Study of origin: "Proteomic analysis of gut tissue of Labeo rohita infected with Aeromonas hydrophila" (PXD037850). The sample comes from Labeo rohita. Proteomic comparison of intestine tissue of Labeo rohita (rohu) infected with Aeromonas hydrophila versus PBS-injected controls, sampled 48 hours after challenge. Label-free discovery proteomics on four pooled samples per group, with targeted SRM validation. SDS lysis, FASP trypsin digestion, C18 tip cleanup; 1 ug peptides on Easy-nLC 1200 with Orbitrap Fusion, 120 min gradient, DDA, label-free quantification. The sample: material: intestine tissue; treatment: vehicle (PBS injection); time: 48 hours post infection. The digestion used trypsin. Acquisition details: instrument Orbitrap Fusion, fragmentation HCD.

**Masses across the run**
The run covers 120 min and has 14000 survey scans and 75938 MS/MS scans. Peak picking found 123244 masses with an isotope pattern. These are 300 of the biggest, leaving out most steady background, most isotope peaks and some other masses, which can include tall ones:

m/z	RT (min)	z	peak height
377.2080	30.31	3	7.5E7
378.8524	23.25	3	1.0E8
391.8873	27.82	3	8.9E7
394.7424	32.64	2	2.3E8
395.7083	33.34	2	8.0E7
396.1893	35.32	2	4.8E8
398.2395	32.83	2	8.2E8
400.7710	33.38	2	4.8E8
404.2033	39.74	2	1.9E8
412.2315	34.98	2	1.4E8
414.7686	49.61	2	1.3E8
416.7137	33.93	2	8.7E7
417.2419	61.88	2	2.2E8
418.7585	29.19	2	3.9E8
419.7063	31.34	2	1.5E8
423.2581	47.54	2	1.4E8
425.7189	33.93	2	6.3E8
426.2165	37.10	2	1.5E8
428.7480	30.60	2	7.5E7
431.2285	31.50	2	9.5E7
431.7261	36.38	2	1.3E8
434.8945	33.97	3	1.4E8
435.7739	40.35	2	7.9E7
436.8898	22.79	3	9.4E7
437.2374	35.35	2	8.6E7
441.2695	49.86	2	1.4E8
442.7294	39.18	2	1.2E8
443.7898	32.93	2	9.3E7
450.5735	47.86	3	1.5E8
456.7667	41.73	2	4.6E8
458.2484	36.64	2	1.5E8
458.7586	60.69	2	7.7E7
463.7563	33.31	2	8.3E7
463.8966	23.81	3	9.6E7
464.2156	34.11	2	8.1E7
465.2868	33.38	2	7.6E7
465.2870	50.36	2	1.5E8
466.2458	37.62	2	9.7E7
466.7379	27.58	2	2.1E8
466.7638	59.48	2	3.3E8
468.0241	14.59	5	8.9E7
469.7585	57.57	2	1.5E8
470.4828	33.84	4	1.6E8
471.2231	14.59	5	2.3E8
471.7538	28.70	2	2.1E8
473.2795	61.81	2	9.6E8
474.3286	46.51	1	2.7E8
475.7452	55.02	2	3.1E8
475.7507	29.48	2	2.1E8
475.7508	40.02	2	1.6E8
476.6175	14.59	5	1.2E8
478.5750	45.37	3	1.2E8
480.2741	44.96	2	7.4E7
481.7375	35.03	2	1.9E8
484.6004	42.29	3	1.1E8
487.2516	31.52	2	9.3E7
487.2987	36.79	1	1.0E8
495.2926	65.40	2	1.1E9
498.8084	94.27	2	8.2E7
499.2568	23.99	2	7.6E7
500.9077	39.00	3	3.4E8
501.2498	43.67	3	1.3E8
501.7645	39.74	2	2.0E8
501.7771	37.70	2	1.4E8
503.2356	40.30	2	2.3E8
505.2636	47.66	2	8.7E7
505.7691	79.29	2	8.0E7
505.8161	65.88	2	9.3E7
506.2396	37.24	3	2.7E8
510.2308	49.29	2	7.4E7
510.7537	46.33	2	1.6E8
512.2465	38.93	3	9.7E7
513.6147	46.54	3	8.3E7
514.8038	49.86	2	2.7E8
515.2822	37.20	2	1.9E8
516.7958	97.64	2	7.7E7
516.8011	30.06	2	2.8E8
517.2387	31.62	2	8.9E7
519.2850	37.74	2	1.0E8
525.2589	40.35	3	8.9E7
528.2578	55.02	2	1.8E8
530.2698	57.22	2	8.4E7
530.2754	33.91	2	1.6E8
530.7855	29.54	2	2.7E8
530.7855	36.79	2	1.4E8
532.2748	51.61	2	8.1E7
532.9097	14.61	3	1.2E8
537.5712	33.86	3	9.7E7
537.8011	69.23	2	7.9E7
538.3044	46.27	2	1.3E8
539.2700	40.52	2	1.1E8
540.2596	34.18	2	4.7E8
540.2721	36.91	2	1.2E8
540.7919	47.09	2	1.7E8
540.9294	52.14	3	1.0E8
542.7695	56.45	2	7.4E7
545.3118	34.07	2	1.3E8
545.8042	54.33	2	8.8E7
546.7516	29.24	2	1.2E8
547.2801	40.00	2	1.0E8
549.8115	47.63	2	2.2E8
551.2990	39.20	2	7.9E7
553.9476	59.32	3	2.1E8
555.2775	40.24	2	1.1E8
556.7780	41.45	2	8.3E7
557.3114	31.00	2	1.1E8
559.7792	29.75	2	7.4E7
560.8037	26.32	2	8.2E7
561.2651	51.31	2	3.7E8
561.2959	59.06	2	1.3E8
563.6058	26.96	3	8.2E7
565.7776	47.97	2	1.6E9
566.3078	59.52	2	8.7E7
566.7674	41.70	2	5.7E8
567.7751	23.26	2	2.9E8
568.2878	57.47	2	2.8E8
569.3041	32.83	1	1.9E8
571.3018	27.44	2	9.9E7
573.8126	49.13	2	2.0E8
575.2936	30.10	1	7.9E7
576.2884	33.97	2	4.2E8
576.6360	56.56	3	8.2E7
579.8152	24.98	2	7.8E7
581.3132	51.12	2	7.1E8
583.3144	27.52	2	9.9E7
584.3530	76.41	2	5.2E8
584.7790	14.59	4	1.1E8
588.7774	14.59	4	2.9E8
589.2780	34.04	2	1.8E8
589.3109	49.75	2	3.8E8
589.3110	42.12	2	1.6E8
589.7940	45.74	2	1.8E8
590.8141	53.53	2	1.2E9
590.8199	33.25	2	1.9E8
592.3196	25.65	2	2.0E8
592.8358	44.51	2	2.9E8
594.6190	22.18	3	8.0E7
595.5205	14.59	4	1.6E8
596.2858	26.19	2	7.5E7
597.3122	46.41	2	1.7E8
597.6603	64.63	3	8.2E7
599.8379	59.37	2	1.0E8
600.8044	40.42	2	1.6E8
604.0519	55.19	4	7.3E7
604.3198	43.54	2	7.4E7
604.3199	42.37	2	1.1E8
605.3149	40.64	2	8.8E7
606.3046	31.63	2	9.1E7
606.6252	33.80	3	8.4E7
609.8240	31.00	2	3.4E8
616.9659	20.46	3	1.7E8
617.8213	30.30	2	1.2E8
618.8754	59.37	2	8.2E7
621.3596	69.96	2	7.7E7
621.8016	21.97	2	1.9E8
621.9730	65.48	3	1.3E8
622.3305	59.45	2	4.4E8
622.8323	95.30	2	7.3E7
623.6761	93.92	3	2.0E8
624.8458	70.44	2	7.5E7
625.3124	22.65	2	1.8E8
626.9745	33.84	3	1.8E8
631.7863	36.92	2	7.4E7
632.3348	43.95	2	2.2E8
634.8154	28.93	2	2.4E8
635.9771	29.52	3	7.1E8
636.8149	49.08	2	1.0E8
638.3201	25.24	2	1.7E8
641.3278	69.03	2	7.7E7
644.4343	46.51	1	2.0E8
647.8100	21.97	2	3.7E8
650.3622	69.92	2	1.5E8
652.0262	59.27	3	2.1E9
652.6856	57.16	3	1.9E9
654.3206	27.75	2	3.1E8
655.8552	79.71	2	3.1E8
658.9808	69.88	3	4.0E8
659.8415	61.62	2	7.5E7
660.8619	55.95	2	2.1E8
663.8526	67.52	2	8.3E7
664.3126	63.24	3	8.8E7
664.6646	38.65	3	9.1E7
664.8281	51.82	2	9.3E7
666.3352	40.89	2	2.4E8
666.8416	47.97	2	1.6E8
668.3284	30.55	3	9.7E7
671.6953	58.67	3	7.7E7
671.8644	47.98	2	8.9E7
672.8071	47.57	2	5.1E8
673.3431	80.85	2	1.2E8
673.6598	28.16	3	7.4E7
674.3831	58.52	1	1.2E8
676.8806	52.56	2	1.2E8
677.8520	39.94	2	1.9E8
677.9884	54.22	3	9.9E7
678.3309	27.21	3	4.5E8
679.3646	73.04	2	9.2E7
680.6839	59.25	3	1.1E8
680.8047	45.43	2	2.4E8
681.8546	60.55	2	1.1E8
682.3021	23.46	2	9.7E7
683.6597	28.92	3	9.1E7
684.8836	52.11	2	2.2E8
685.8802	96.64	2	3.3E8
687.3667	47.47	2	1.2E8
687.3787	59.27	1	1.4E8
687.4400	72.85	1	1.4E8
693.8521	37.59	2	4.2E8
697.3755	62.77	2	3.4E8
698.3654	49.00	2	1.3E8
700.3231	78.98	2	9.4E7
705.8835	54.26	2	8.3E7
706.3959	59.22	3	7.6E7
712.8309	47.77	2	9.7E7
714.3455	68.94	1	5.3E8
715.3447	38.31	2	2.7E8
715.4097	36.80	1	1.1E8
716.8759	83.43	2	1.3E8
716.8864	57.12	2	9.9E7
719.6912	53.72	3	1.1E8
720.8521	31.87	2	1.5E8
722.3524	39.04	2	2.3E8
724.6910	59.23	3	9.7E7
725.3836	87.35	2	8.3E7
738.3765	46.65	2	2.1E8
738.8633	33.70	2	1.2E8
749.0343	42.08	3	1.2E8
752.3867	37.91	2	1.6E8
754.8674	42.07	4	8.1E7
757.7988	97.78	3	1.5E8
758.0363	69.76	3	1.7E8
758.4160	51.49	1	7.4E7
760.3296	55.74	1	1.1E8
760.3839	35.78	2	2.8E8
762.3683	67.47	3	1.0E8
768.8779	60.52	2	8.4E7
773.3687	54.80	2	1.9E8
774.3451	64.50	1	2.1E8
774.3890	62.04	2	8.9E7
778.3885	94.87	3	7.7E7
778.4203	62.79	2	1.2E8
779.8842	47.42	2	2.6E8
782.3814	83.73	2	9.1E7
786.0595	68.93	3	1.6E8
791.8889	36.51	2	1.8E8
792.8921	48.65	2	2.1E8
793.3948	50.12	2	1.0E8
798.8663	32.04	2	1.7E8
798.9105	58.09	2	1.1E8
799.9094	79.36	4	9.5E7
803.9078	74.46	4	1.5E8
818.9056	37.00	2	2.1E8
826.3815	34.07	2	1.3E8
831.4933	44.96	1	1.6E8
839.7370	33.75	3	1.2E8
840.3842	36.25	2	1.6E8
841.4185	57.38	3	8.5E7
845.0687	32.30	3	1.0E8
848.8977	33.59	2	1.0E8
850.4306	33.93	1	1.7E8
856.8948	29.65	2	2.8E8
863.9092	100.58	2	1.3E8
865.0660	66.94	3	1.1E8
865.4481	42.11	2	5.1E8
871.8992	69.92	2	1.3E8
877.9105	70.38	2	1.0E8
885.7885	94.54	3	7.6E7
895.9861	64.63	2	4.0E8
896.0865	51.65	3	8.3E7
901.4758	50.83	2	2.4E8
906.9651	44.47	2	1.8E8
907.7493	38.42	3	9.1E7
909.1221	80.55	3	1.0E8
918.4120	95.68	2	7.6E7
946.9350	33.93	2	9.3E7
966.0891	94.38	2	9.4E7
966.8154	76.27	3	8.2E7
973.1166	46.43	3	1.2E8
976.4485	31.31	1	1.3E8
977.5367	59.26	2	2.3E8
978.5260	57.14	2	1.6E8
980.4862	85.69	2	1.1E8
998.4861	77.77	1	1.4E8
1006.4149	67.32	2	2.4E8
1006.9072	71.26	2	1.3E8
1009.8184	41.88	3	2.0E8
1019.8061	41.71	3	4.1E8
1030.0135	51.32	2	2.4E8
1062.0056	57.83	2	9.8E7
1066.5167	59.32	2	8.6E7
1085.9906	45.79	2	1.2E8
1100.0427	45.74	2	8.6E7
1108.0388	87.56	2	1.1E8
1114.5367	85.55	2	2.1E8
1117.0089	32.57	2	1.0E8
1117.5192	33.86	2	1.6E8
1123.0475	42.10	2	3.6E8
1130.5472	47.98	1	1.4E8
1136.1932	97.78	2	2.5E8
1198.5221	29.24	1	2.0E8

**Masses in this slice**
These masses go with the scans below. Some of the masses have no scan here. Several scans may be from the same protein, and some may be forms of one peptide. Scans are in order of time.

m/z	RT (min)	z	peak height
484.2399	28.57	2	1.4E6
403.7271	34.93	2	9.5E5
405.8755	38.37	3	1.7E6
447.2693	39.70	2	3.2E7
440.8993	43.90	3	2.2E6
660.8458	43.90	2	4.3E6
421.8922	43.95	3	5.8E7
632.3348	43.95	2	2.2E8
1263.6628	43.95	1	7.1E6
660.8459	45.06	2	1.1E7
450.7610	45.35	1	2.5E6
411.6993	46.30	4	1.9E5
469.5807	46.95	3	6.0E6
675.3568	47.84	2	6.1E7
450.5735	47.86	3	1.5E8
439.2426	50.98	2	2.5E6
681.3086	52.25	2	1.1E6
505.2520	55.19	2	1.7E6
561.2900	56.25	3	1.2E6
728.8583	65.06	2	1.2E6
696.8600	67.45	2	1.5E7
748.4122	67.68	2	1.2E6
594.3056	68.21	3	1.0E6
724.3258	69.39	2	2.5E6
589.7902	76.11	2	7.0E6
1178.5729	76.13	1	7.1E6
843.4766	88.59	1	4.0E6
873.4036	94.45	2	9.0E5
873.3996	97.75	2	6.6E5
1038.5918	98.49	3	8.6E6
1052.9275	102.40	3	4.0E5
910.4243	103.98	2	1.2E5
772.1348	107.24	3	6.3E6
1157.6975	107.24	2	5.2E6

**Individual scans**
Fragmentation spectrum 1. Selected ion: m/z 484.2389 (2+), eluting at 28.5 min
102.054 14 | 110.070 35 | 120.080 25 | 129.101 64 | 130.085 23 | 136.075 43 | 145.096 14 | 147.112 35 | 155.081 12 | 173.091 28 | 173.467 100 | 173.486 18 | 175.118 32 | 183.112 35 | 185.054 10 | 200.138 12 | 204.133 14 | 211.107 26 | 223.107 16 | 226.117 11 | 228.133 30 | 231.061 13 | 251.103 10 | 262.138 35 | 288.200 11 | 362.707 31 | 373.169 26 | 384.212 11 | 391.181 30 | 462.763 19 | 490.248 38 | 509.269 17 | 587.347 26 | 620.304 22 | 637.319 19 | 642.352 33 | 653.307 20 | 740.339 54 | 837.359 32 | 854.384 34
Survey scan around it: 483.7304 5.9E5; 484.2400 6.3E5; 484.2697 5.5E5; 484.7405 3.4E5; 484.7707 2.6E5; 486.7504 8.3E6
Leading candidate: LNSYVEDK (confidence 99%)
Protein: Unconventional myosin-Ib (H4Q32_007967, A0ABQ8MC00)
Assigned peaks: 129.101 [y1-H2O]; 740.339 [y6]; 136.075 [immonium Y]; 490.248 [y4]; 147.112 [y1]; 262.138 [y2]; 854.384 [y7]; 837.359 [y7-NH3]; 391.181 [y3]; 228.133 [b2]; 211.107 [b2-NH3]; 373.169 [y3-H2O]; 130.085 [y1-NH3]; 653.307 [y5]; 223.107 [int(SY-CO)]; 102.054 [immonium E]; 200.138 [a2]; 251.103 [int(SY)]

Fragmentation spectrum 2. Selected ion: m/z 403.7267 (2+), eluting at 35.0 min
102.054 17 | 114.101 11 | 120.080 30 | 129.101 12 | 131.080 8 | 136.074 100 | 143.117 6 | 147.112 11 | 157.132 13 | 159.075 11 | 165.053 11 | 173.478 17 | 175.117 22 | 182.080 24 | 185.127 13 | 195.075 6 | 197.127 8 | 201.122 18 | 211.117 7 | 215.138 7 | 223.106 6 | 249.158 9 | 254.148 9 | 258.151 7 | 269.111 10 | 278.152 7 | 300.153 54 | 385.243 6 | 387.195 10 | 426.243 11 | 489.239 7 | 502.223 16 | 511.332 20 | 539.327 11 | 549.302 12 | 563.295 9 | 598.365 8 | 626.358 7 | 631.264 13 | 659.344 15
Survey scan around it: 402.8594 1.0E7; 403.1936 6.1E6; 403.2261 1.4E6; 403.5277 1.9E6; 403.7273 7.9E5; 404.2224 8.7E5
Leading candidate: ASVGTLMK (confidence 70%)
Protein: Unconventional myosin-Ib (H4Q32_007967, A0ABQ8MC00), if the peptide is right
Assigned peaks: 549.302 [y5]; 129.101 [y1-H2O]; 159.075 [b2]; 147.112 [y1]; 131.080 [a2]; 278.152 [y2]

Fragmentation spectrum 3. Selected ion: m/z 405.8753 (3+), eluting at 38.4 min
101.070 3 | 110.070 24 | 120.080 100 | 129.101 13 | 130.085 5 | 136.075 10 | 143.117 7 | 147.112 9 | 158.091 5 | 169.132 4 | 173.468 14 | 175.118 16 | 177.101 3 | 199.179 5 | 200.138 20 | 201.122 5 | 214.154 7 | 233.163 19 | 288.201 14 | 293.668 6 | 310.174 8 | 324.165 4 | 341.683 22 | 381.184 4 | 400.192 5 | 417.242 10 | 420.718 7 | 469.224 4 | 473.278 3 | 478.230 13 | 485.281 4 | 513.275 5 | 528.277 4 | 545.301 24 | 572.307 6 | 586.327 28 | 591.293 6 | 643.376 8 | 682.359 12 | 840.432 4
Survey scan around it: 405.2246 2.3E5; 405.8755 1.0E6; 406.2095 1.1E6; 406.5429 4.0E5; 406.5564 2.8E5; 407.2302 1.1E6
Leading candidate: FLDGTHQELR (confidence 99%)
Protein: Unconventional myosin-Ib (H4Q32_007967, A0ABQ8MC00)
Assigned peaks: 120.080 [immonium F]; 545.301 [y4]; 110.070 [immonium H]; 341.683 [y5²⁺]; 233.163 [a2]; 175.118 [y1]; 288.201 [y2]; 478.230 [y8²⁺]; 682.359 [y5]; 417.242 [y3]; 420.718 [y7²⁺]; 400.192 [b7²⁺]; 158.091 [y1-NH3]; 469.224 [y8-H2O²⁺]; 840.432 [y7]; 528.277 [y4-NH3]; 101.070 [immonium Q]

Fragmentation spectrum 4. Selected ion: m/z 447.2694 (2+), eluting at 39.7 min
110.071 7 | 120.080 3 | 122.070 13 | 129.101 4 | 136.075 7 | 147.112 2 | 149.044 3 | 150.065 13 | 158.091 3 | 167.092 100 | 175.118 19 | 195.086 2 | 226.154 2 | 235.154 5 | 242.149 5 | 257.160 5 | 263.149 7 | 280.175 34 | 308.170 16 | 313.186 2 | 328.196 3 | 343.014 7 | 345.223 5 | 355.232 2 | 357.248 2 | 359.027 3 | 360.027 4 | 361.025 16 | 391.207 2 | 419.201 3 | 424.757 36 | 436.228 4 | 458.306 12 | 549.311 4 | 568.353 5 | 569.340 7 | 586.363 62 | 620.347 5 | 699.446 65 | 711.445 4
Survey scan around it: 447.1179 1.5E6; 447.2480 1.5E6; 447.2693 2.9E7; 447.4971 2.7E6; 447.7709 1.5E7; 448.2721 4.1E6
Leading candidate: H[+57.0215]LQLAVR (confidence 55%); alternatively [+57.0215]-HLQLAVR (confidence 35%)
Localization is not certain.
Protein: Histone H2B (H4Q32_028412, A0ABQ8L4G8)
Assigned peaks (top candidate): 167.092 [a1]; 699.446 [y6]; 586.363 [y5]; 280.175 [a2]; 175.118 [y1]; 308.170 [b2]; 458.306 [y4]; 569.340 [y5-NH3]; 110.071 [immonium H]; 242.149 [int(LQ)]; 620.347 [b5]; 345.223 [y3]; 257.160 [y2-NH3]; 549.311 [b4]; 436.228 [b3]; 328.196 [y3-NH3]; 158.091 [y1-NH3]; 419.201 [b3-NH3]; 313.186 [int(QLA)]; 355.232 [int(LQL)]

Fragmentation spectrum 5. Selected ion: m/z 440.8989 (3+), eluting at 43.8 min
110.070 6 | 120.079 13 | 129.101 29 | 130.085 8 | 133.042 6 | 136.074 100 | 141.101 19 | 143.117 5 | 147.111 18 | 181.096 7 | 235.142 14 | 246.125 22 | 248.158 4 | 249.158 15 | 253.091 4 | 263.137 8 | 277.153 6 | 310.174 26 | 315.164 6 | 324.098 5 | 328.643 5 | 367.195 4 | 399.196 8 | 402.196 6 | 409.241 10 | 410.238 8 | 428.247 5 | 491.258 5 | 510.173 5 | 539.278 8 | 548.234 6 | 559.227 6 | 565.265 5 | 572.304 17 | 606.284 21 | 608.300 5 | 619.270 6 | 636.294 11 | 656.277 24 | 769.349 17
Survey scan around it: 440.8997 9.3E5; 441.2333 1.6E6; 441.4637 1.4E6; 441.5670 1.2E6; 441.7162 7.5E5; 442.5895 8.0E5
Leading candidate: [+57.0215]-KESYAIYVYK (confidence 65%); alternatively KE[+57.0215]SYAIYVYK (confidence 10%)
Localization is not certain.
Protein: Histone H2B (H4Q32_028412, A0ABQ8L4G8), if the peptide is right
Assigned peaks (top candidate): 136.074 [immonium Y]; 129.101 [y1-H2O]; 310.174 [y2]; 147.111 [y1]; 572.304 [y4]; 249.158 [int(IY-CO)]; 235.142 [int(YV-CO)]; 636.294 [b5]; 409.241 [y3]; 539.278 [int(IYVY)]; 130.085 [y1-NH3]; 263.137 [int(YV)]; 277.153 [int(IY)]; 402.196 [b3]; 315.164 [b2]; 548.234 [b4-NH3]; 619.270 [b5-NH3]; 608.300 [a5]

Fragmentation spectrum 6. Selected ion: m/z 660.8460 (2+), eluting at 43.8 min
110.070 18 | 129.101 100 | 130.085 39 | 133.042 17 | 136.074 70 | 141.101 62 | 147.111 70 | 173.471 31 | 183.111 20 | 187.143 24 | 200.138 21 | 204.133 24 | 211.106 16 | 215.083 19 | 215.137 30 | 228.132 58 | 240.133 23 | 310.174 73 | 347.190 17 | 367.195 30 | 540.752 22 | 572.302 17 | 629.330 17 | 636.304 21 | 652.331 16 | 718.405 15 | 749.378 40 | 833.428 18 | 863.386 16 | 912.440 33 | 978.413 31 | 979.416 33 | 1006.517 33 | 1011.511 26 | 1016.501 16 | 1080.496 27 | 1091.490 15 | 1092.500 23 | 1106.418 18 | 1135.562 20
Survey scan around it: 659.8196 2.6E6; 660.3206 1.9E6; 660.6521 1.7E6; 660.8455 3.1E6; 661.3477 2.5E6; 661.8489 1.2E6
Leading candidate: K[+57.0215]ESYAIYVYK (confidence 35%); alternatively [+57.0215]-KESYAIYVYK (confidence 30%); alternatively KE[+57.0215]SYAIYVYK (confidence 10%)
Localization is not certain.
Protein: Histone H2B (H4Q32_028412, A0ABQ8L4G8), if the peptide is right
Assigned peaks (top candidate): 129.101 [y1-H2O]; 310.174 [y2]; 136.074 [immonium Y]; 147.111 [y1]; 749.378 [b6]; 130.085 [y1-NH3]; 912.440 [b7]; 1006.517 [y8]; 1011.511 [b8]; 1135.562 [y9]; 572.302 [y4]; 652.331 [p-NH3²⁺]

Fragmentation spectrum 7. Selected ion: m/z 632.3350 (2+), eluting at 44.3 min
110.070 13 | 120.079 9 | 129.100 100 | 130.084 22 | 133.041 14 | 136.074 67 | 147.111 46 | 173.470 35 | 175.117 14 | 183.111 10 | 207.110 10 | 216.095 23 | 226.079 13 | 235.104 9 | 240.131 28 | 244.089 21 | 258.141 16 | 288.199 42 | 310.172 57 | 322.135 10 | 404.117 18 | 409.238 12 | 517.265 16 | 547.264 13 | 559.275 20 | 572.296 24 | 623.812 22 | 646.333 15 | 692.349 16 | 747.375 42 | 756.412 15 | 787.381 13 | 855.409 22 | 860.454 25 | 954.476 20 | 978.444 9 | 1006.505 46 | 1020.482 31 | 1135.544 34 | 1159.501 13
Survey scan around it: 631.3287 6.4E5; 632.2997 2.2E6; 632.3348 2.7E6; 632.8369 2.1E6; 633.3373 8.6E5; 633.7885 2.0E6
Leading candidate: KESYAIYVYK (confidence 99%)
Protein: Histone H2B (H4Q32_028412, A0ABQ8L4G8)
Assigned peaks: 129.100 [y1-H2O]; 136.074 [immonium Y]; 310.172 [y2]; 1006.505 [y8]; 147.111 [y1]; 1135.544 [y9]; 240.131 [b2-H2O]; 572.296 [y4]; 130.084 [y1-NH3]; 623.812 [p-NH3²⁺]; 855.409 [b7]; 559.275 [b9²⁺]; 954.476 [b8]; 692.349 [b6]; 258.141 [b2]; 756.412 [y6]; 409.238 [y3]; 322.135 [int(SYA)]

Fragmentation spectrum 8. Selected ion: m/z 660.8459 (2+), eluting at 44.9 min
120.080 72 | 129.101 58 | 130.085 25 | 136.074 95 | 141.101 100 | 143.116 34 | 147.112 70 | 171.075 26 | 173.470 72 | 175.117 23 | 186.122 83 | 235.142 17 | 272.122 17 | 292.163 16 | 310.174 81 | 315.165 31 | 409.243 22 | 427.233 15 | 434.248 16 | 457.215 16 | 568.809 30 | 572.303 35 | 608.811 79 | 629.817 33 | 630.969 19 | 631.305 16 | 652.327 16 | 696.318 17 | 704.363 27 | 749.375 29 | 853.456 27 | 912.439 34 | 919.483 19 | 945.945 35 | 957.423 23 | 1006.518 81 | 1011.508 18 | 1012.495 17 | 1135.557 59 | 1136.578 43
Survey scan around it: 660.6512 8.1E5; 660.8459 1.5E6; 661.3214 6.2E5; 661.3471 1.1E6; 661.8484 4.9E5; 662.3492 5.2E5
Relative to scan 7, the neutral mass is about 57.02 Da heavier. Recurring here: scan 7's y1, y2, y3, y4, y8 and y9. Moved by the same mass: that scan's b2 to 315.165, b6 to 749.375, b7 to 912.439, b8 to 1011.508.
Leading candidate: [+57.0215]-KESYAIYVYK (confidence 65%); alternatively K[+57.0215]ESYAIYVYK (confidence 25%)
Localization is not certain.
Protein: Histone H2B (H4Q32_028412, A0ABQ8L4G8)
Assigned peaks (top candidate): 136.074 [immonium Y]; 186.122 [b1]; 1006.518 [y8]; 310.174 [y2]; 147.112 [y1]; 1135.557 [y9]; 129.101 [y1-H2O]; 572.303 [y4]; 912.439 [b7]; 315.165 [b2]; 749.375 [b6]; 130.085 [y1-NH3]; 409.243 [y3]; 919.483 [y7]; 1011.508 [b8]; 292.163 [y2-H2O]; 652.327 [p-NH3²⁺]

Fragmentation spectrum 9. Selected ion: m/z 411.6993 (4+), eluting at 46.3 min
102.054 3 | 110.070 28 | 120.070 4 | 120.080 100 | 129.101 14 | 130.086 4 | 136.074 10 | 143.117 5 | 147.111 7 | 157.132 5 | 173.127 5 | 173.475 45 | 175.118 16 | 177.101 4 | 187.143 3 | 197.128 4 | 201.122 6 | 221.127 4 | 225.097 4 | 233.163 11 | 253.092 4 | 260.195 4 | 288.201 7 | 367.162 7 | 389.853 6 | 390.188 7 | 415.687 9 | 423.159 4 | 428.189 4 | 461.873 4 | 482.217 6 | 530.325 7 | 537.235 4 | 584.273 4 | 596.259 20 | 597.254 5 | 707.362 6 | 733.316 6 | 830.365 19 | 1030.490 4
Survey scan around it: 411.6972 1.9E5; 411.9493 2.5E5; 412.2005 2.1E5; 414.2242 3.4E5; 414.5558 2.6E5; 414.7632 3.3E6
Leading candidate: FLTDHSLPHNC[+57.0215]FR (confidence 99%)
Protein: Unconventional myosin-Ib (H4Q32_007967, A0ABQ8MC00)
Assigned peaks: 120.080 [immonium F]; 110.070 [immonium H]; 596.259 [y4]; 830.365 [y6]; 175.118 [y1]; 233.163 [a2]; 415.687 [y6²⁺]; 367.162 [y5²⁺]; 390.188 [y9³⁺+i]; 389.853 [y9³⁺]; 733.316 [y5]; 201.122 [int(SL)]; 482.217 [y3]; 173.127 [int(SL-CO)]; 253.092 [int(DH)]; 1030.490 [y8]; 584.273 [y9²⁺]; 428.189 [y10³⁺]; 461.873 [y11³⁺]; 225.097 [int(HS)]

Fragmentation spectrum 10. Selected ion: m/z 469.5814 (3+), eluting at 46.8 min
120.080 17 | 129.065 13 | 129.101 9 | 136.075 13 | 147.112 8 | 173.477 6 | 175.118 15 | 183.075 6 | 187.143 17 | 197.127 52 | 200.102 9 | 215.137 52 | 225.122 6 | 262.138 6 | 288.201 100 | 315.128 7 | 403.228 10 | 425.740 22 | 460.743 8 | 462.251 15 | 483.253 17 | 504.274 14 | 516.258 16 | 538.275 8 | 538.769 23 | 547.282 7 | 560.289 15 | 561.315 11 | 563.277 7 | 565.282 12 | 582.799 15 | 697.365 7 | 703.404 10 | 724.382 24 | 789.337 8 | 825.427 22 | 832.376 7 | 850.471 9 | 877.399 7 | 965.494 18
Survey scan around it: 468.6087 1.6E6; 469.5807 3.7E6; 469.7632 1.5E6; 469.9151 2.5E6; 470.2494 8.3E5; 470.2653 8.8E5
Leading candidate: EIAQDFKTE[+57.0215]LR (confidence 45%); alternatively EIAQDFK[+57.0215]TELR (confidence 30%)
Localization is not certain.
Protein: a variant or close relative of Histone H2B (H4Q32_028412, A0ABQ8L4G8), if the peptide is right
Assigned peaks (top candidate): 288.201 [y2]; 215.137 [a2]; 538.769 [y8-NH3²⁺]; 425.740 [y6²⁺]; 965.494 [y7]; 120.080 [immonium F]; 483.253 [y7²⁺]; 175.118 [y1]; 582.799 [y9²⁺]; 703.404 [y5]; 200.102 [int(AQ)]; 850.471 [y6]; 538.275 [y8-H2O²⁺]; 315.128 [int(AQD)]; 547.282 [y8²⁺]; 563.277 [int(FKTE[+57.0215])]; 225.122 [b2-H2O]

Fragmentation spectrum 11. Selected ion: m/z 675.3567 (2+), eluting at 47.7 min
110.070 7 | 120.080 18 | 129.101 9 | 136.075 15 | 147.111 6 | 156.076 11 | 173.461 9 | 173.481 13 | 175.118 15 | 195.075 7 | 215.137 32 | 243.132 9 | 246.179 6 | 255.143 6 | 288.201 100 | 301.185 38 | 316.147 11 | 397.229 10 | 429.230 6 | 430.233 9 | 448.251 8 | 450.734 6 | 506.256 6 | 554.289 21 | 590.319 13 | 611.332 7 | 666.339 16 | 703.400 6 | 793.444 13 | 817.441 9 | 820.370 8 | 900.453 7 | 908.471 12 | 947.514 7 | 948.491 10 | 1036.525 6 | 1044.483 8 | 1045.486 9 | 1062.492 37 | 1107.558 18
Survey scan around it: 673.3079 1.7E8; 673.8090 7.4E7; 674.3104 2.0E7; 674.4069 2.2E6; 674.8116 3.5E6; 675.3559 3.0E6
Leading candidate: EIAQDFKTELR (confidence 99%)
Protein: a variant or close relative of Histone H2B (H4Q32_028412, A0ABQ8L4G8)
Assigned peaks: 288.201 [y2]; 1062.492 [b9]; 215.137 [a2]; 554.289 [y9²⁺]; 120.080 [immonium F]; 1107.558 [y9]; 666.339 [p-H2O²⁺]; 175.118 [y1]; 793.444 [y6]; 908.471 [y7]; 397.229 [y6²⁺]; 243.132 [b2]; 1045.486 [b9-NH3]; 1044.483 [b9-H2O]; 1036.525 [y8]; 506.256 [int(FKTE)]

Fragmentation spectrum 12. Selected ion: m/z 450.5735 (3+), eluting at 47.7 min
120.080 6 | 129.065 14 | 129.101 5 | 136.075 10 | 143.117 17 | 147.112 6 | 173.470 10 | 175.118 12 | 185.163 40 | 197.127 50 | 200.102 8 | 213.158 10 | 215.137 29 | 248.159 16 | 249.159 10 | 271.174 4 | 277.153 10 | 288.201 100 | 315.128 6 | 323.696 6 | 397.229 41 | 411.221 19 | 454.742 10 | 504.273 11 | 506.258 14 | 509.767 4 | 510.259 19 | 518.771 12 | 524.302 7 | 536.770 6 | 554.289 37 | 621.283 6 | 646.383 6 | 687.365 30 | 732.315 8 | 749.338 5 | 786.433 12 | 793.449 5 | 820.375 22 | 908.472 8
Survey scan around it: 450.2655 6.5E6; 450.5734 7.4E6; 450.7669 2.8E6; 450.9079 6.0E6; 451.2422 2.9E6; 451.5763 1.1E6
The same neutral mass as scan 11, in a different charge state and at about the same time. The peaks in common include that scan's y1, y2, y6, y6²⁺, y7 and y9²⁺.
Leading candidate: EIAQDFKTELR (confidence 99%)
Protein: a variant or close relative of Histone H2B (H4Q32_028412, A0ABQ8L4G8)
Assigned peaks: 288.201 [y2]; 397.229 [y6²⁺]; 554.289 [y9²⁺]; 215.137 [a2]; 510.259 [y8-NH3²⁺]; 506.258 [int(FKTE)]; 175.118 [y1]; 518.771 [y8²⁺]; 454.742 [y7²⁺]; 908.472 [y7]; 200.102 [int(AQ)]; 315.128 [int(AQD)]; 323.696 [y5²⁺]; 120.080 [immonium F]; 646.383 [y5]; 793.449 [y6]; 271.174 [y2-NH3]; 509.767 [y8-H2O²⁺]
Probably mixed in: IVYLYTK (2+, m/z 450.27): 147.112 [y1]; 213.158 [b2]; 248.159 [y2]; 411.221 [y3]; 524.302 [y4]; 687.365 [y5]; 786.433 [y6]

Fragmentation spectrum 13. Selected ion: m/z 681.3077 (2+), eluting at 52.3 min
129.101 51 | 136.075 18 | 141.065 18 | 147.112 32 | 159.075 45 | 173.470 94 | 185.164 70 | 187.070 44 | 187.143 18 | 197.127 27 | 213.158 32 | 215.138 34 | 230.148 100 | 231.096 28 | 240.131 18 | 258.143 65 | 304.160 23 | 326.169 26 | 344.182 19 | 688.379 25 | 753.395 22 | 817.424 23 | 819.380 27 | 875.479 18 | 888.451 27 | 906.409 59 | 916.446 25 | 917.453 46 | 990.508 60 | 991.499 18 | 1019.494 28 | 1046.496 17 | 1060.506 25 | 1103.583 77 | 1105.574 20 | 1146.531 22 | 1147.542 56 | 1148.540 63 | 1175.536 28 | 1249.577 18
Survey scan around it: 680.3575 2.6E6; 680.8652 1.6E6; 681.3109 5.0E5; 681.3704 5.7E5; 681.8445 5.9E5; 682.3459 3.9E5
Leading candidate: GEDGDAEIDALEK (confidence 99%)
Protein: Signal recognition particle receptor subunit beta (ROHU_028696, A0A498M7U4)
Assigned peaks: 258.143 [y2-H2O]; 129.101 [y1-H2O]; 159.075 [a2]; 187.070 [b2]; 147.112 [y1]; 1175.536 [y11]; 1060.506 [y10]; 688.379 [y6]; 817.424 [y7]
Probably mixed in: ITELSSELADER (2+, m/z 681.84): 215.138 [b2]; 304.160 [y2]; 819.380 [y7]; 906.409 [y8]; 1019.494 [y9]; 1148.540 [y10]; 1249.577 [y11]

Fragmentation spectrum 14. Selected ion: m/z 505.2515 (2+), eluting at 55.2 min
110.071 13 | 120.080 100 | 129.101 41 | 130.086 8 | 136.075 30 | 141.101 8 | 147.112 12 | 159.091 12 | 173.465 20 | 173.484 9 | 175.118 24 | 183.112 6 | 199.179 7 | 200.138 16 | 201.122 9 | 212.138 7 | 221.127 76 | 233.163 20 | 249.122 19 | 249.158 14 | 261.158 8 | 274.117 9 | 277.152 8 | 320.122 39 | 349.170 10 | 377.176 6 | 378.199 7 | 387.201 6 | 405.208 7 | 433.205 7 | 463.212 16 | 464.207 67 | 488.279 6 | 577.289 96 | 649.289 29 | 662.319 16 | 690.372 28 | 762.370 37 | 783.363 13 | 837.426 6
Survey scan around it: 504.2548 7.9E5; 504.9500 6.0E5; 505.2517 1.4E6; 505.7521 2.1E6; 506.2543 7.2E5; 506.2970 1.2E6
Leading candidate: GDFLLSSDR (confidence 99%)
Protein: Unconventional myosin-Ib (H4Q32_007967, A0ABQ8MC00)
Assigned peaks: 120.080 [immonium F]; 577.289 [y5]; 464.207 [y4]; 320.122 [b3]; 690.372 [y6]; 175.118 [y1]; 233.163 [int(FL-CO)]; 201.122 [int(LS)]; 261.158 [int(FL)]; 433.205 [b4]; 405.208 [a4]; 183.112 [int(LS-H2O)]; 377.176 [y3]
Probably mixed in: TFIWNSDK (2+, m/z 505.75): 147.112 [y1]; 249.122 [b2]; 349.170 [y3]; 463.212 [y4]; 649.289 [y5]; 762.370 [y6]

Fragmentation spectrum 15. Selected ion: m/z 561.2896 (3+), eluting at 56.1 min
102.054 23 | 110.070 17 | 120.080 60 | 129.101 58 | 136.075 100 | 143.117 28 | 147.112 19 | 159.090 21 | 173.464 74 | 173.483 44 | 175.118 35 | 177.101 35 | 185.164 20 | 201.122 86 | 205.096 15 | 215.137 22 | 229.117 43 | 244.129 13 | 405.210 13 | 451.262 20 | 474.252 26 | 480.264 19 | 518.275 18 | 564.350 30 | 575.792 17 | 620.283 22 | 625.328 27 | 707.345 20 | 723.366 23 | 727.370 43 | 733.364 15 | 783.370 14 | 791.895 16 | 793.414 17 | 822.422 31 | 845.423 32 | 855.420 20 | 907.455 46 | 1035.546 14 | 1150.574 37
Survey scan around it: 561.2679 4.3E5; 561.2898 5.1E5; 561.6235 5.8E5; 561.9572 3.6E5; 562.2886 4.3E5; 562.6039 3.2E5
Leading candidate: VEGFVDKNNDLLYR (confidence 99%)
Protein: Unconventional myosin-Ib (H4Q32_007967, A0ABQ8MC00)
Assigned peaks: 136.075 [immonium Y]; 201.122 [a2]; 120.080 [immonium F]; 907.455 [y7]; 229.117 [b2]; 727.370 [y12²⁺]; 1150.574 [y9]; 175.118 [y1]; 177.101 [int(GF-CO)]; 564.350 [y4]; 625.328 [y10²⁺]; 102.054 [immonium E]; 451.262 [y3]; 518.275 [y8²⁺]; 793.414 [y6]; 575.792 [y9²⁺]; 791.895 [y13²⁺]; 205.096 [int(GF)]; 1035.546 [y8]; 783.370 [y13-NH3²⁺]; 244.129 [int(DK)]

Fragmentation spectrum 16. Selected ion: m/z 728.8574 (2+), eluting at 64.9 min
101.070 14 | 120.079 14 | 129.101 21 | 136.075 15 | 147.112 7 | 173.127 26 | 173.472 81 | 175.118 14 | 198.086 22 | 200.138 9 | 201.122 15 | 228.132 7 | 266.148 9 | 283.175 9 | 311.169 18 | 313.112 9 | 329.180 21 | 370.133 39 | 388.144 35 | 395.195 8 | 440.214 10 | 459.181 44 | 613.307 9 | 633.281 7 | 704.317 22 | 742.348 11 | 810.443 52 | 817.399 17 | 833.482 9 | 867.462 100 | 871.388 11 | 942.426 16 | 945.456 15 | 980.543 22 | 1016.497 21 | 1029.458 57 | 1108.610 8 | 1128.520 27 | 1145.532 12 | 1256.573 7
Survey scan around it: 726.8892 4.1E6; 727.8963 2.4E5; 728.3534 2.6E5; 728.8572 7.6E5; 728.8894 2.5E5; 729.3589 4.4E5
Leading candidate: SLQVSAEEFAYGR (confidence 99%)
Protein: Unconventional myosin-Ib (H4Q32_007967, A0ABQ8MC00)
Assigned peaks: 1029.458 [y9]; 1128.520 [y10]; 173.127 [a2]; 329.180 [b3]; 311.169 [b3-H2O]; 942.426 [y8]; 136.075 [immonium Y]; 201.122 [b2]; 120.079 [immonium F]; 175.118 [y1]; 101.070 [immonium Q]; 742.348 [y6]; 871.388 [y7]; 613.307 [y5]; 1256.573 [y11]

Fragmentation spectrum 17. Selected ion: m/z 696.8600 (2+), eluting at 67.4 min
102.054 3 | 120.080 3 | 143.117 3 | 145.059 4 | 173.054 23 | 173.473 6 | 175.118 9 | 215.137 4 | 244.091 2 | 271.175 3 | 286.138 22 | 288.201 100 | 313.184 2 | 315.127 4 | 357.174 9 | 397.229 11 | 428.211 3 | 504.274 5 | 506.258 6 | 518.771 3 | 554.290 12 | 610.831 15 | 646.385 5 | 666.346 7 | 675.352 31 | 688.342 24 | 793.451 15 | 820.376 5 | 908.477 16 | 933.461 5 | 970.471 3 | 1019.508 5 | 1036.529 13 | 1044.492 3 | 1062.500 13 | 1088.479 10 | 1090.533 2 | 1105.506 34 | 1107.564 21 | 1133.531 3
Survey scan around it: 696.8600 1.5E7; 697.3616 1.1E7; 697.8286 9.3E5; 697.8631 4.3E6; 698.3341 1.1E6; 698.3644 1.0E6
Against scan 11, the neutral mass is about 43.01 Da heavier. The peaks in common include scan 11's y1, y2, y6, y6²⁺, y7, y8, y9 and y9²⁺. Shifted by that mass: that scan's b2 to 286.138, b9 to 1105.506.
Leading candidate: [+43.0058]-EIAQDFKTELR (confidence 90%)
Protein: a variant or close relative of Histone H2B (H4Q32_028412, A0ABQ8L4G8)
Assigned peaks: 288.201 [y2]; 1105.506 [b9]; 688.342 [p-NH3²⁺]; 173.054 [b1]; 286.138 [b2]; 1107.564 [y9]; 908.477 [y7]; 610.831 [y10²⁺]; 793.451 [y6]; 1036.529 [y8]; 554.290 [y9²⁺]; 397.229 [y6²⁺]; 1088.479 [b9-NH3]; 175.118 [y1]; 357.174 [b3]; 506.258 [int(FKTE)]; 646.385 [y5]; 1019.508 [y8-NH3]; 145.059 [a1]; 315.127 [int(AQD)]; 518.771 [y8²⁺]; 102.054 [immonium E]; 120.080 [immonium F]; 428.211 [int(IAQD)]; 271.175 [y2-NH3]; 244.091 [int(QD)]; 313.184 [int(IAQ)]

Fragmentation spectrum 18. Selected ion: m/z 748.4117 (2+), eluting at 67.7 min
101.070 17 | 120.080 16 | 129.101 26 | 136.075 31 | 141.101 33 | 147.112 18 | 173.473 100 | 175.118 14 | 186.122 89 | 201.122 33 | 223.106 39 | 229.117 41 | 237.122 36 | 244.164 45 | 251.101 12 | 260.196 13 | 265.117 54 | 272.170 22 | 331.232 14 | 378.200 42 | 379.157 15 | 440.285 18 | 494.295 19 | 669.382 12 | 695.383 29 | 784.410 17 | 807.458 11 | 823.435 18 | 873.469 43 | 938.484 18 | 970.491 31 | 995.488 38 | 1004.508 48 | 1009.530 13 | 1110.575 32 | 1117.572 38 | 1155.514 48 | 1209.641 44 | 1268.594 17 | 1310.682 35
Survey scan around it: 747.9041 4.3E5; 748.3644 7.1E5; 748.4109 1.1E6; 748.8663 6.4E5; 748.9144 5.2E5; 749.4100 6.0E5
Leading candidate: [+57.0215]-KTVTAMDVVYALK (confidence 50%); alternatively K[+57.0215]TVTAMDVVYALK (confidence 40%)
Localization is not certain.
Protein: Histone H2B (H4Q32_028412, A0ABQ8L4G8)
Assigned peaks (top candidate): 186.122 [b1]; 1209.641 [y11]; 1310.682 [y12]; 1110.575 [y10]; 136.075 [immonium Y]; 129.101 [y1-H2O]; 494.295 [y4]; 938.484 [y8]; 147.112 [y1]; 331.232 [y3]; 260.196 [y2]; 1009.530 [y9]; 807.458 [y7]

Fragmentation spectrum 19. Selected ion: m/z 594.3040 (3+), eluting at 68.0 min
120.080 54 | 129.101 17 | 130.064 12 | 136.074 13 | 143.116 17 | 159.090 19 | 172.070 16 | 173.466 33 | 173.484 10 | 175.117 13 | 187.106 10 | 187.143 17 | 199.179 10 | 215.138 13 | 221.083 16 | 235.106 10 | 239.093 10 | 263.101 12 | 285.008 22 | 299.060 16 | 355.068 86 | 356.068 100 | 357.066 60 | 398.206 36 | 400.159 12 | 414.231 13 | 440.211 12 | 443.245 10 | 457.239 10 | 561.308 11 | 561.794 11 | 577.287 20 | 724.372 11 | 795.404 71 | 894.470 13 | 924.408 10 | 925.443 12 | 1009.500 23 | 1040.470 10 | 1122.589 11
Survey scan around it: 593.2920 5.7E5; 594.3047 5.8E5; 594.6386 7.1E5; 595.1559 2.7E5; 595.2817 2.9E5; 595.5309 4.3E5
Leading candidate: GNSWTLIDVPGHESLR (confidence 90%)
Protein: Signal recognition particle receptor subunit beta (ROHU_028696, A0A498M7U4)
Assigned peaks: 795.404 [y7]; 398.206 [y7²⁺]; 1009.500 [y9]; 159.090 [immonium W]; 172.070 [b2]; 175.117 [y1]; 894.470 [y8]; 1122.589 [y10]; 561.794 [y10²⁺]; 443.245 [int(TLID)]

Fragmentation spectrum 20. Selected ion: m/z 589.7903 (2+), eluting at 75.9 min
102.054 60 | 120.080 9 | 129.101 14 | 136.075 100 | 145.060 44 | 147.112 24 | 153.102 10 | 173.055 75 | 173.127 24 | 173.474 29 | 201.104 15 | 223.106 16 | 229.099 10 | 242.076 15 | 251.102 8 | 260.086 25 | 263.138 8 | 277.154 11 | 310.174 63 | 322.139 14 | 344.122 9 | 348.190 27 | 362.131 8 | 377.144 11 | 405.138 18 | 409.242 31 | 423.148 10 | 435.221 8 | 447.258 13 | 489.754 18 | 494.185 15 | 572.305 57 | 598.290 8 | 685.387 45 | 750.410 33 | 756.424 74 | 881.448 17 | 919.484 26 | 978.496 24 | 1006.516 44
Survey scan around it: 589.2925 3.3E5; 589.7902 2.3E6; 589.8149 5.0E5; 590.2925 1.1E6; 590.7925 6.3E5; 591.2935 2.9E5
Compared with scan 7, the neutral mass is about 85.09 Da lighter. The peaks in common include that scan's y1, y2, y3, y4, y6 and y8. Shifted by that mass: that scan's b2 to 173.055 (b1 here).
Leading candidate: [+43.0058]-ESYAIYVYK (confidence 90%)
Protein: Histone H2B (H4Q32_028412, A0ABQ8L4G8)
Assigned peaks: 136.075 [immonium Y]; 173.055 [b1]; 756.424 [y6]; 310.174 [y2]; 102.054 [immonium E]; 572.305 [y4]; 685.387 [y5]; 1006.516 [y8]; 145.060 [a1]; 409.242 [y3]; 348.190 [int(YAI)]; 919.484 [y7]; 260.086 [b2]; 147.112 [y1]; 405.138 [b3-H2O]; 223.106 [int(SY-CO)]; 494.185 [b4]; 242.076 [b2-H2O]; 322.139 [int(SYA)]; 129.101 [y1-H2O]; 447.258 [int(AIYV)]; 277.154 [int(IY)]; 423.148 [b3]; 435.221 [int(SYAI)]; 263.138 [int(YV)]; 251.102 [int(SY)]

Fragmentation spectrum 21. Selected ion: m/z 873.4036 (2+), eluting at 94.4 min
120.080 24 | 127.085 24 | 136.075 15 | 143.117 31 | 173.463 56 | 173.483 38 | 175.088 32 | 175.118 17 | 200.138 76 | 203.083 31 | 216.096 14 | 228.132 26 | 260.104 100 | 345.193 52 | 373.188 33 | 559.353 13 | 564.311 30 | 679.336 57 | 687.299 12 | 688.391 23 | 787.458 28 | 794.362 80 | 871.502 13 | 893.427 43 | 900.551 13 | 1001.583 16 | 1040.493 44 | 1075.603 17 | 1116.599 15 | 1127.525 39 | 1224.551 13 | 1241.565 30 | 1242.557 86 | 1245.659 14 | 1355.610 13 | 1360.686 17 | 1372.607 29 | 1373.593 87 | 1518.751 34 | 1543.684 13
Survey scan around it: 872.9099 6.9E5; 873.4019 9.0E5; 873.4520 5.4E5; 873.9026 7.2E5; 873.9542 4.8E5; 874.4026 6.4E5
Leading candidate: AMGVM[+15.9949]NSFVNDIFER (confidence 90%)
Protein: a variant or close relative of Histone H2B (H4Q32_028412, A0ABQ8L4G8)
Assigned peaks: 260.104 [b3]; 679.336 [y5]; 175.088 [a2]; 203.083 [b2]; 564.311 [y4]; 120.080 [immonium F]; 175.118 [y1]

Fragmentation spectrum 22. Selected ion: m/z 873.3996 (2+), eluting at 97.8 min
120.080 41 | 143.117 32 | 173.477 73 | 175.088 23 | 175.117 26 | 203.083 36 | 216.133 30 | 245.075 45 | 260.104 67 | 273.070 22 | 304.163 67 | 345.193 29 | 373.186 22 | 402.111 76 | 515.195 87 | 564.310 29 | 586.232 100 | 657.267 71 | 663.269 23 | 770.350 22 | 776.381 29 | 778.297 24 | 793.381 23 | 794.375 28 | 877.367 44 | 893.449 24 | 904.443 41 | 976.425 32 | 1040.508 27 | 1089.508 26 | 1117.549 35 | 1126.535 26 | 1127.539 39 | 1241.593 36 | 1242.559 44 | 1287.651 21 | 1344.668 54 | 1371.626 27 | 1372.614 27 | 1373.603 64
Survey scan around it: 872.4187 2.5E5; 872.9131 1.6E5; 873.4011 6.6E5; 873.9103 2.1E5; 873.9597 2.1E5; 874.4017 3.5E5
The same precursor as scan 21, but 3 min later. Recurring here: scan 21's b2, b3, y1 and y4.
Leading candidate: AMGVM[+15.9949]NSFVNDIFER (confidence 99%)
Protein: a variant or close relative of Histone H2B (H4Q32_028412, A0ABQ8L4G8)
Assigned peaks: 260.104 [b3]; 304.163 [y2]; 120.080 [immonium F]; 203.083 [b2]; 564.310 [y4]; 1126.535 [y9]; 175.117 [y1]; 793.381 [y6]; 175.088 [a2]

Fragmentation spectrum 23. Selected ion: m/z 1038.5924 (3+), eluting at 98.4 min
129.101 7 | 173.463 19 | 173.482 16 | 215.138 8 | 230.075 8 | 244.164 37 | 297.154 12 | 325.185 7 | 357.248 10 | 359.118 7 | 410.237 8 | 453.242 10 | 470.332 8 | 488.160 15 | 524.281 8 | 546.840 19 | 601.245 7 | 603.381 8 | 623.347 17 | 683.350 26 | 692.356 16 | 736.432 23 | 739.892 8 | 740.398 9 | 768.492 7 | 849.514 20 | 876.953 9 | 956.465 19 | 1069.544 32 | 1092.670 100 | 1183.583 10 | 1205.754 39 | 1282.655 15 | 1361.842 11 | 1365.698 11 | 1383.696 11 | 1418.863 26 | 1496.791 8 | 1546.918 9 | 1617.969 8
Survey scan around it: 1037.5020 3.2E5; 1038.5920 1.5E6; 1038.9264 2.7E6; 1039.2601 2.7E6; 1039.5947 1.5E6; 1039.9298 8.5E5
Leading candidate: NDEELNKLLGGVTIAQGGVLPNIQAVLLPK (confidence 99%)
Protein: a variant or close relative of Histone H2B (H4Q32_028412, A0ABQ8L4G8)
Assigned peaks: 1092.670 [y10]; 1205.754 [y11]; 244.164 [y2]; 1069.544 [b9]; 683.350 [b13-H2O²⁺]; 1418.863 [y14]; 546.840 [y10²⁺]; 956.465 [b8]; 623.347 [int(PNIQAV)]; 692.356 [b13²⁺]; 1282.655 [b12]; 488.160 [b4]; 1383.696 [b13]; 1361.842 [y13]; 1365.698 [b13-H2O]; 357.248 [y3]; 1183.583 [b11]; 453.242 [int(PNIQ)]; 1546.918 [y15]; 740.398 [b14-H2O²⁺+i]; 876.953 [b17²⁺]; 524.281 [int(PNIQA)]; 739.892 [b14-H2O²⁺]; 1496.791 [b14]; 230.075 [b2]; 470.332 [y4]; 215.138 [int(TI)]; 603.381 [y11²⁺]; 1617.969 [y16]; 129.101 [y1-H2O]; 601.245 [b5]; 325.185 [int(LPN)]; 359.118 [b3]; 768.492 [y7]

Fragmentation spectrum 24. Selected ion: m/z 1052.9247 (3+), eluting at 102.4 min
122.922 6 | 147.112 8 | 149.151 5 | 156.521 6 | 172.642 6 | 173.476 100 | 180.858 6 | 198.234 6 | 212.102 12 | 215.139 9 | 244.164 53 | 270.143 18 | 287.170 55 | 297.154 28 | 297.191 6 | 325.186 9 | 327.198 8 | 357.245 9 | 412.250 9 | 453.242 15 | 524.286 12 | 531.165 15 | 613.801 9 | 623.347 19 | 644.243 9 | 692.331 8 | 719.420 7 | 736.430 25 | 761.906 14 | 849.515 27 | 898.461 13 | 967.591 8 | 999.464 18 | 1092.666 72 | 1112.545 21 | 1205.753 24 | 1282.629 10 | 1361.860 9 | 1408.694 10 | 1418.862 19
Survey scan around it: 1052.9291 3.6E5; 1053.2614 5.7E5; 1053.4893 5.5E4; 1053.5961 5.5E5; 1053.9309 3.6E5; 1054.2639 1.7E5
Leading candidate: [+43.0058]-NDEELNKLLGGVTIAQGGVLPNIQAVLLPK (confidence 35%)
Protein: a variant or close relative of Histone H2B (H4Q32_028412, A0ABQ8L4G8), if the peptide is right
Assigned peaks: 1092.666 [y10]; 244.164 [y2]; 1205.753 [y11]; 1112.545 [b9]; 623.347 [int(PNIQAV)]; 1418.862 [y14]; 999.464 [b8]; 453.242 [int(PNIQ)]; 531.165 [b4]; 898.461 [b17²⁺]; 212.102 [int(PN)]; 1408.694 [b13-H2O]; 325.186 [int(LPN)]; 644.243 [b5]; 613.801 [b11²⁺]; 357.245 [y3]; 1361.860 [y13]; 412.250 [int(IQAV)]; 215.139 [int(TI)]; 327.198 [int(LGGV)]; 147.112 [y1]

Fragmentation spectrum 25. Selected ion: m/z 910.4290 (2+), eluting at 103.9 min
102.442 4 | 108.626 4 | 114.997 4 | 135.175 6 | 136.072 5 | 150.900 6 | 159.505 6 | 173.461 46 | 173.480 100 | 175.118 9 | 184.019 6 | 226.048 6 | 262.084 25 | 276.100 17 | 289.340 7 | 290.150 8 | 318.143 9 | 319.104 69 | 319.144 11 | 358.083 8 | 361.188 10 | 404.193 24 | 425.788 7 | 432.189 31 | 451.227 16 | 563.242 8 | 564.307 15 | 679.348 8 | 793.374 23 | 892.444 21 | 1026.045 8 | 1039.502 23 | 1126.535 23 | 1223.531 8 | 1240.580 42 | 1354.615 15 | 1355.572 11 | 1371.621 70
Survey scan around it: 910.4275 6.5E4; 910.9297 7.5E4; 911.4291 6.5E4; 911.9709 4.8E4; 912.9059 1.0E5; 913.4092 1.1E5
Leading candidate: AMGIMNYFVNDIFER (confidence 99%)
Protein: a variant or close relative of Histone H2B (H4Q32_028412, A0ABQ8L4G8)
Assigned peaks: 793.374 [y6]; 1039.502 [y8]; 892.444 [y7]; 451.227 [y3]; 564.307 [y4]; 175.118 [y1]; 679.348 [y5]; 136.072 [immonium Y]

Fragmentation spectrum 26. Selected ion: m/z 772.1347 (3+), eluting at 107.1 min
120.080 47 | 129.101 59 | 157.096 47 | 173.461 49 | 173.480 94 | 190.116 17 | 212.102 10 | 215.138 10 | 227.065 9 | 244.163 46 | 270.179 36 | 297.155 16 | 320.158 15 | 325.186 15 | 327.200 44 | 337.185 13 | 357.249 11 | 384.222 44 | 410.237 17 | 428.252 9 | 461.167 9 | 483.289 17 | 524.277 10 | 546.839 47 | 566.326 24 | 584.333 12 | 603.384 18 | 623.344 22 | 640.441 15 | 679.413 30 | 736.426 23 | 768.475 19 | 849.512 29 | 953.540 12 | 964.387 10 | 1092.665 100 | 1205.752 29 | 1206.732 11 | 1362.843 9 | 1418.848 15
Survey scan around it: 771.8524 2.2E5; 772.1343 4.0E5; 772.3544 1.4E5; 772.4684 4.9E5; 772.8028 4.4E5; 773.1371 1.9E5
Against scan 23, the neutral mass is about 799.37 Da lighter. Shared peaks include that scan's y2, y3, y10, y10²⁺, y11, y11²⁺ and y14. Moved by the same mass: scan 23's b8 to 157.096 (b1 here), b9 to 270.179 (b2 here), b12 to 483.289 (b5 here), b13 to 584.333 (b6 here).
Leading candidate: [+43.0058]-LLGGVTIAQGGVLPNIQAVLLPK (confidence 90%)
Protein: a variant or close relative of Histone H2B (H4Q32_028412, A0ABQ8L4G8)
Assigned peaks: 1092.665 [y10]; 129.101 [a1]; 546.839 [y10²⁺]; 157.096 [b1]; 244.163 [y2]; 327.200 [b3]; 384.222 [b4]; 270.179 [b2]; 679.413 [b7-H2O]; 1205.752 [y11]; 566.326 [b6-H2O]; 623.344 [int(PNIQAV)]; 603.384 [y11²⁺]; 483.289 [b5]; 1418.848 [y14]; 325.186 [int(LPN)]; 640.441 [y6]; 953.540 [b10]; 584.333 [b6]; 357.249 [y3]; 524.277 [int(PNIQA)]; 215.138 [int(TI)]; 212.102 [int(PN)]

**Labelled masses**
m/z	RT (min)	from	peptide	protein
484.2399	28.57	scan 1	LNSYVEDK	Unconventional myosin-Ib (A0ABQ8MC00)
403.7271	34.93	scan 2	ASVGTLMK (uncertain)	Unconventional myosin-Ib (A0ABQ8MC00), if the peptide is right
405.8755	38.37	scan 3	FLDGTHQELR	Unconventional myosin-Ib (A0ABQ8MC00)
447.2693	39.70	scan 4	H[+57.0215]LQLAVR (site uncertain)	Histone H2B (A0ABQ8L4G8)
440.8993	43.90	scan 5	[+57.0215]-KESYAIYVYK (uncertain)	Histone H2B (A0ABQ8L4G8), if the peptide is right
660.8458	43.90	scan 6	K[+57.0215]ESYAIYVYK (only a guess)	Histone H2B (A0ABQ8L4G8), if the peptide is right
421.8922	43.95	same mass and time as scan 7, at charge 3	KESYAIYVYK	Histone H2B (A0ABQ8L4G8)
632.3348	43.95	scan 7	KESYAIYVYK	Histone H2B (A0ABQ8L4G8)
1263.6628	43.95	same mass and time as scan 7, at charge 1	KESYAIYVYK	Histone H2B (A0ABQ8L4G8)
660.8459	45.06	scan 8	[+57.0215]-KESYAIYVYK (site uncertain)	Histone H2B (A0ABQ8L4G8)
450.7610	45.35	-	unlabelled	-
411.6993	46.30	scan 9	FLTDHSLPHNC[+57.0215]FR	Unconventional myosin-Ib (A0ABQ8MC00)
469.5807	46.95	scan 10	EIAQDFKTE[+57.0215]LR (only a guess)	a variant or close relative of Histone H2B (A0ABQ8L4G8), if the peptide is right
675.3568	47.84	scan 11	EIAQDFKTELR	a variant or close relative of Histone H2B (A0ABQ8L4G8)
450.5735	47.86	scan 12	EIAQDFKTELR	a variant or close relative of Histone H2B (A0ABQ8L4G8)
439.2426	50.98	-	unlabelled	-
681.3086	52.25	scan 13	GEDGDAEIDALEK	Signal recognition particle receptor subunit beta (A0A498M7U4)
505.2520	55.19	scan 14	GDFLLSSDR	Unconventional myosin-Ib (A0ABQ8MC00)
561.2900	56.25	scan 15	VEGFVDKNNDLLYR	Unconventional myosin-Ib (A0ABQ8MC00)
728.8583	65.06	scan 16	SLQVSAEEFAYGR	Unconventional myosin-Ib (A0ABQ8MC00)
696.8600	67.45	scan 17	[+43.0058]-EIAQDFKTELR	a variant or close relative of Histone H2B (A0ABQ8L4G8)
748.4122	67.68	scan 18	[+57.0215]-KTVTAMDVVYALK (site uncertain)	Histone H2B (A0ABQ8L4G8)
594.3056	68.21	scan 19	GNSWTLIDVPGHESLR	Signal recognition particle receptor subunit beta (A0A498M7U4)
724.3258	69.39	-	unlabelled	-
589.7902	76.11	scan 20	[+43.0058]-ESYAIYVYK	Histone H2B (A0ABQ8L4G8)
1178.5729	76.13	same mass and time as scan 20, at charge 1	[+43.0058]-ESYAIYVYK	Histone H2B (A0ABQ8L4G8)
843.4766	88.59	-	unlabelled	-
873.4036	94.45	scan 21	AMGVM[+15.9949]NSFVNDIFER	a variant or close relative of Histone H2B (A0ABQ8L4G8)
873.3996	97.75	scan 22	AMGVM[+15.9949]NSFVNDIFER	a variant or close relative of Histone H2B (A0ABQ8L4G8)
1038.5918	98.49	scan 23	NDEELNKLLGGVTIAQGGVLPNIQAVLLPK	a variant or close relative of Histone H2B (A0ABQ8L4G8)
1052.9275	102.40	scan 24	[+43.0058]-NDEELNKLLGGVTIAQGGVLPNIQAVLLPK (only a guess)	a variant or close relative of Histone H2B (A0ABQ8L4G8), if the peptide is right
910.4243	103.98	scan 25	AMGIMNYFVNDIFER	a variant or close relative of Histone H2B (A0ABQ8L4G8)
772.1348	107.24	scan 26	[+43.0058]-LLGGVTIAQGGVLPNIQAVLLPK	a variant or close relative of Histone H2B (A0ABQ8L4G8)
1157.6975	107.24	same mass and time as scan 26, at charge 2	[+43.0058]-LLGGVTIAQGGVLPNIQAVLLPK	a variant or close relative of Histone H2B (A0ABQ8L4G8)

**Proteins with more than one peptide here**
- Scans 1, 3, 9, 14, 15 and 16: 6 peptides of Unconventional myosin-Ib (H4Q32_007967, A0ABQ8MC00). These scans cover residues 517-529, 541-554, 688-700, 888-897, 961-968 and 1043-1051 of its 1121 residues. Scan 2 may belong here too.
- Scans 4, 7, 8, 11, 12, 17, 18, 20, 21, 22, 23, 25 and 26: 9 peptides of Histone H2B (H4Q32_028412, A0ABQ8L4G8) or of its close relatives. Scans 5, 6, 10 and 24 may belong here too.
- Scans 13 and 19: 2 peptides of Signal recognition particle receptor subunit beta (ROHU_028696, A0A498M7U4). These scans cover residues 106-121 and 249-261 of its 266 residues.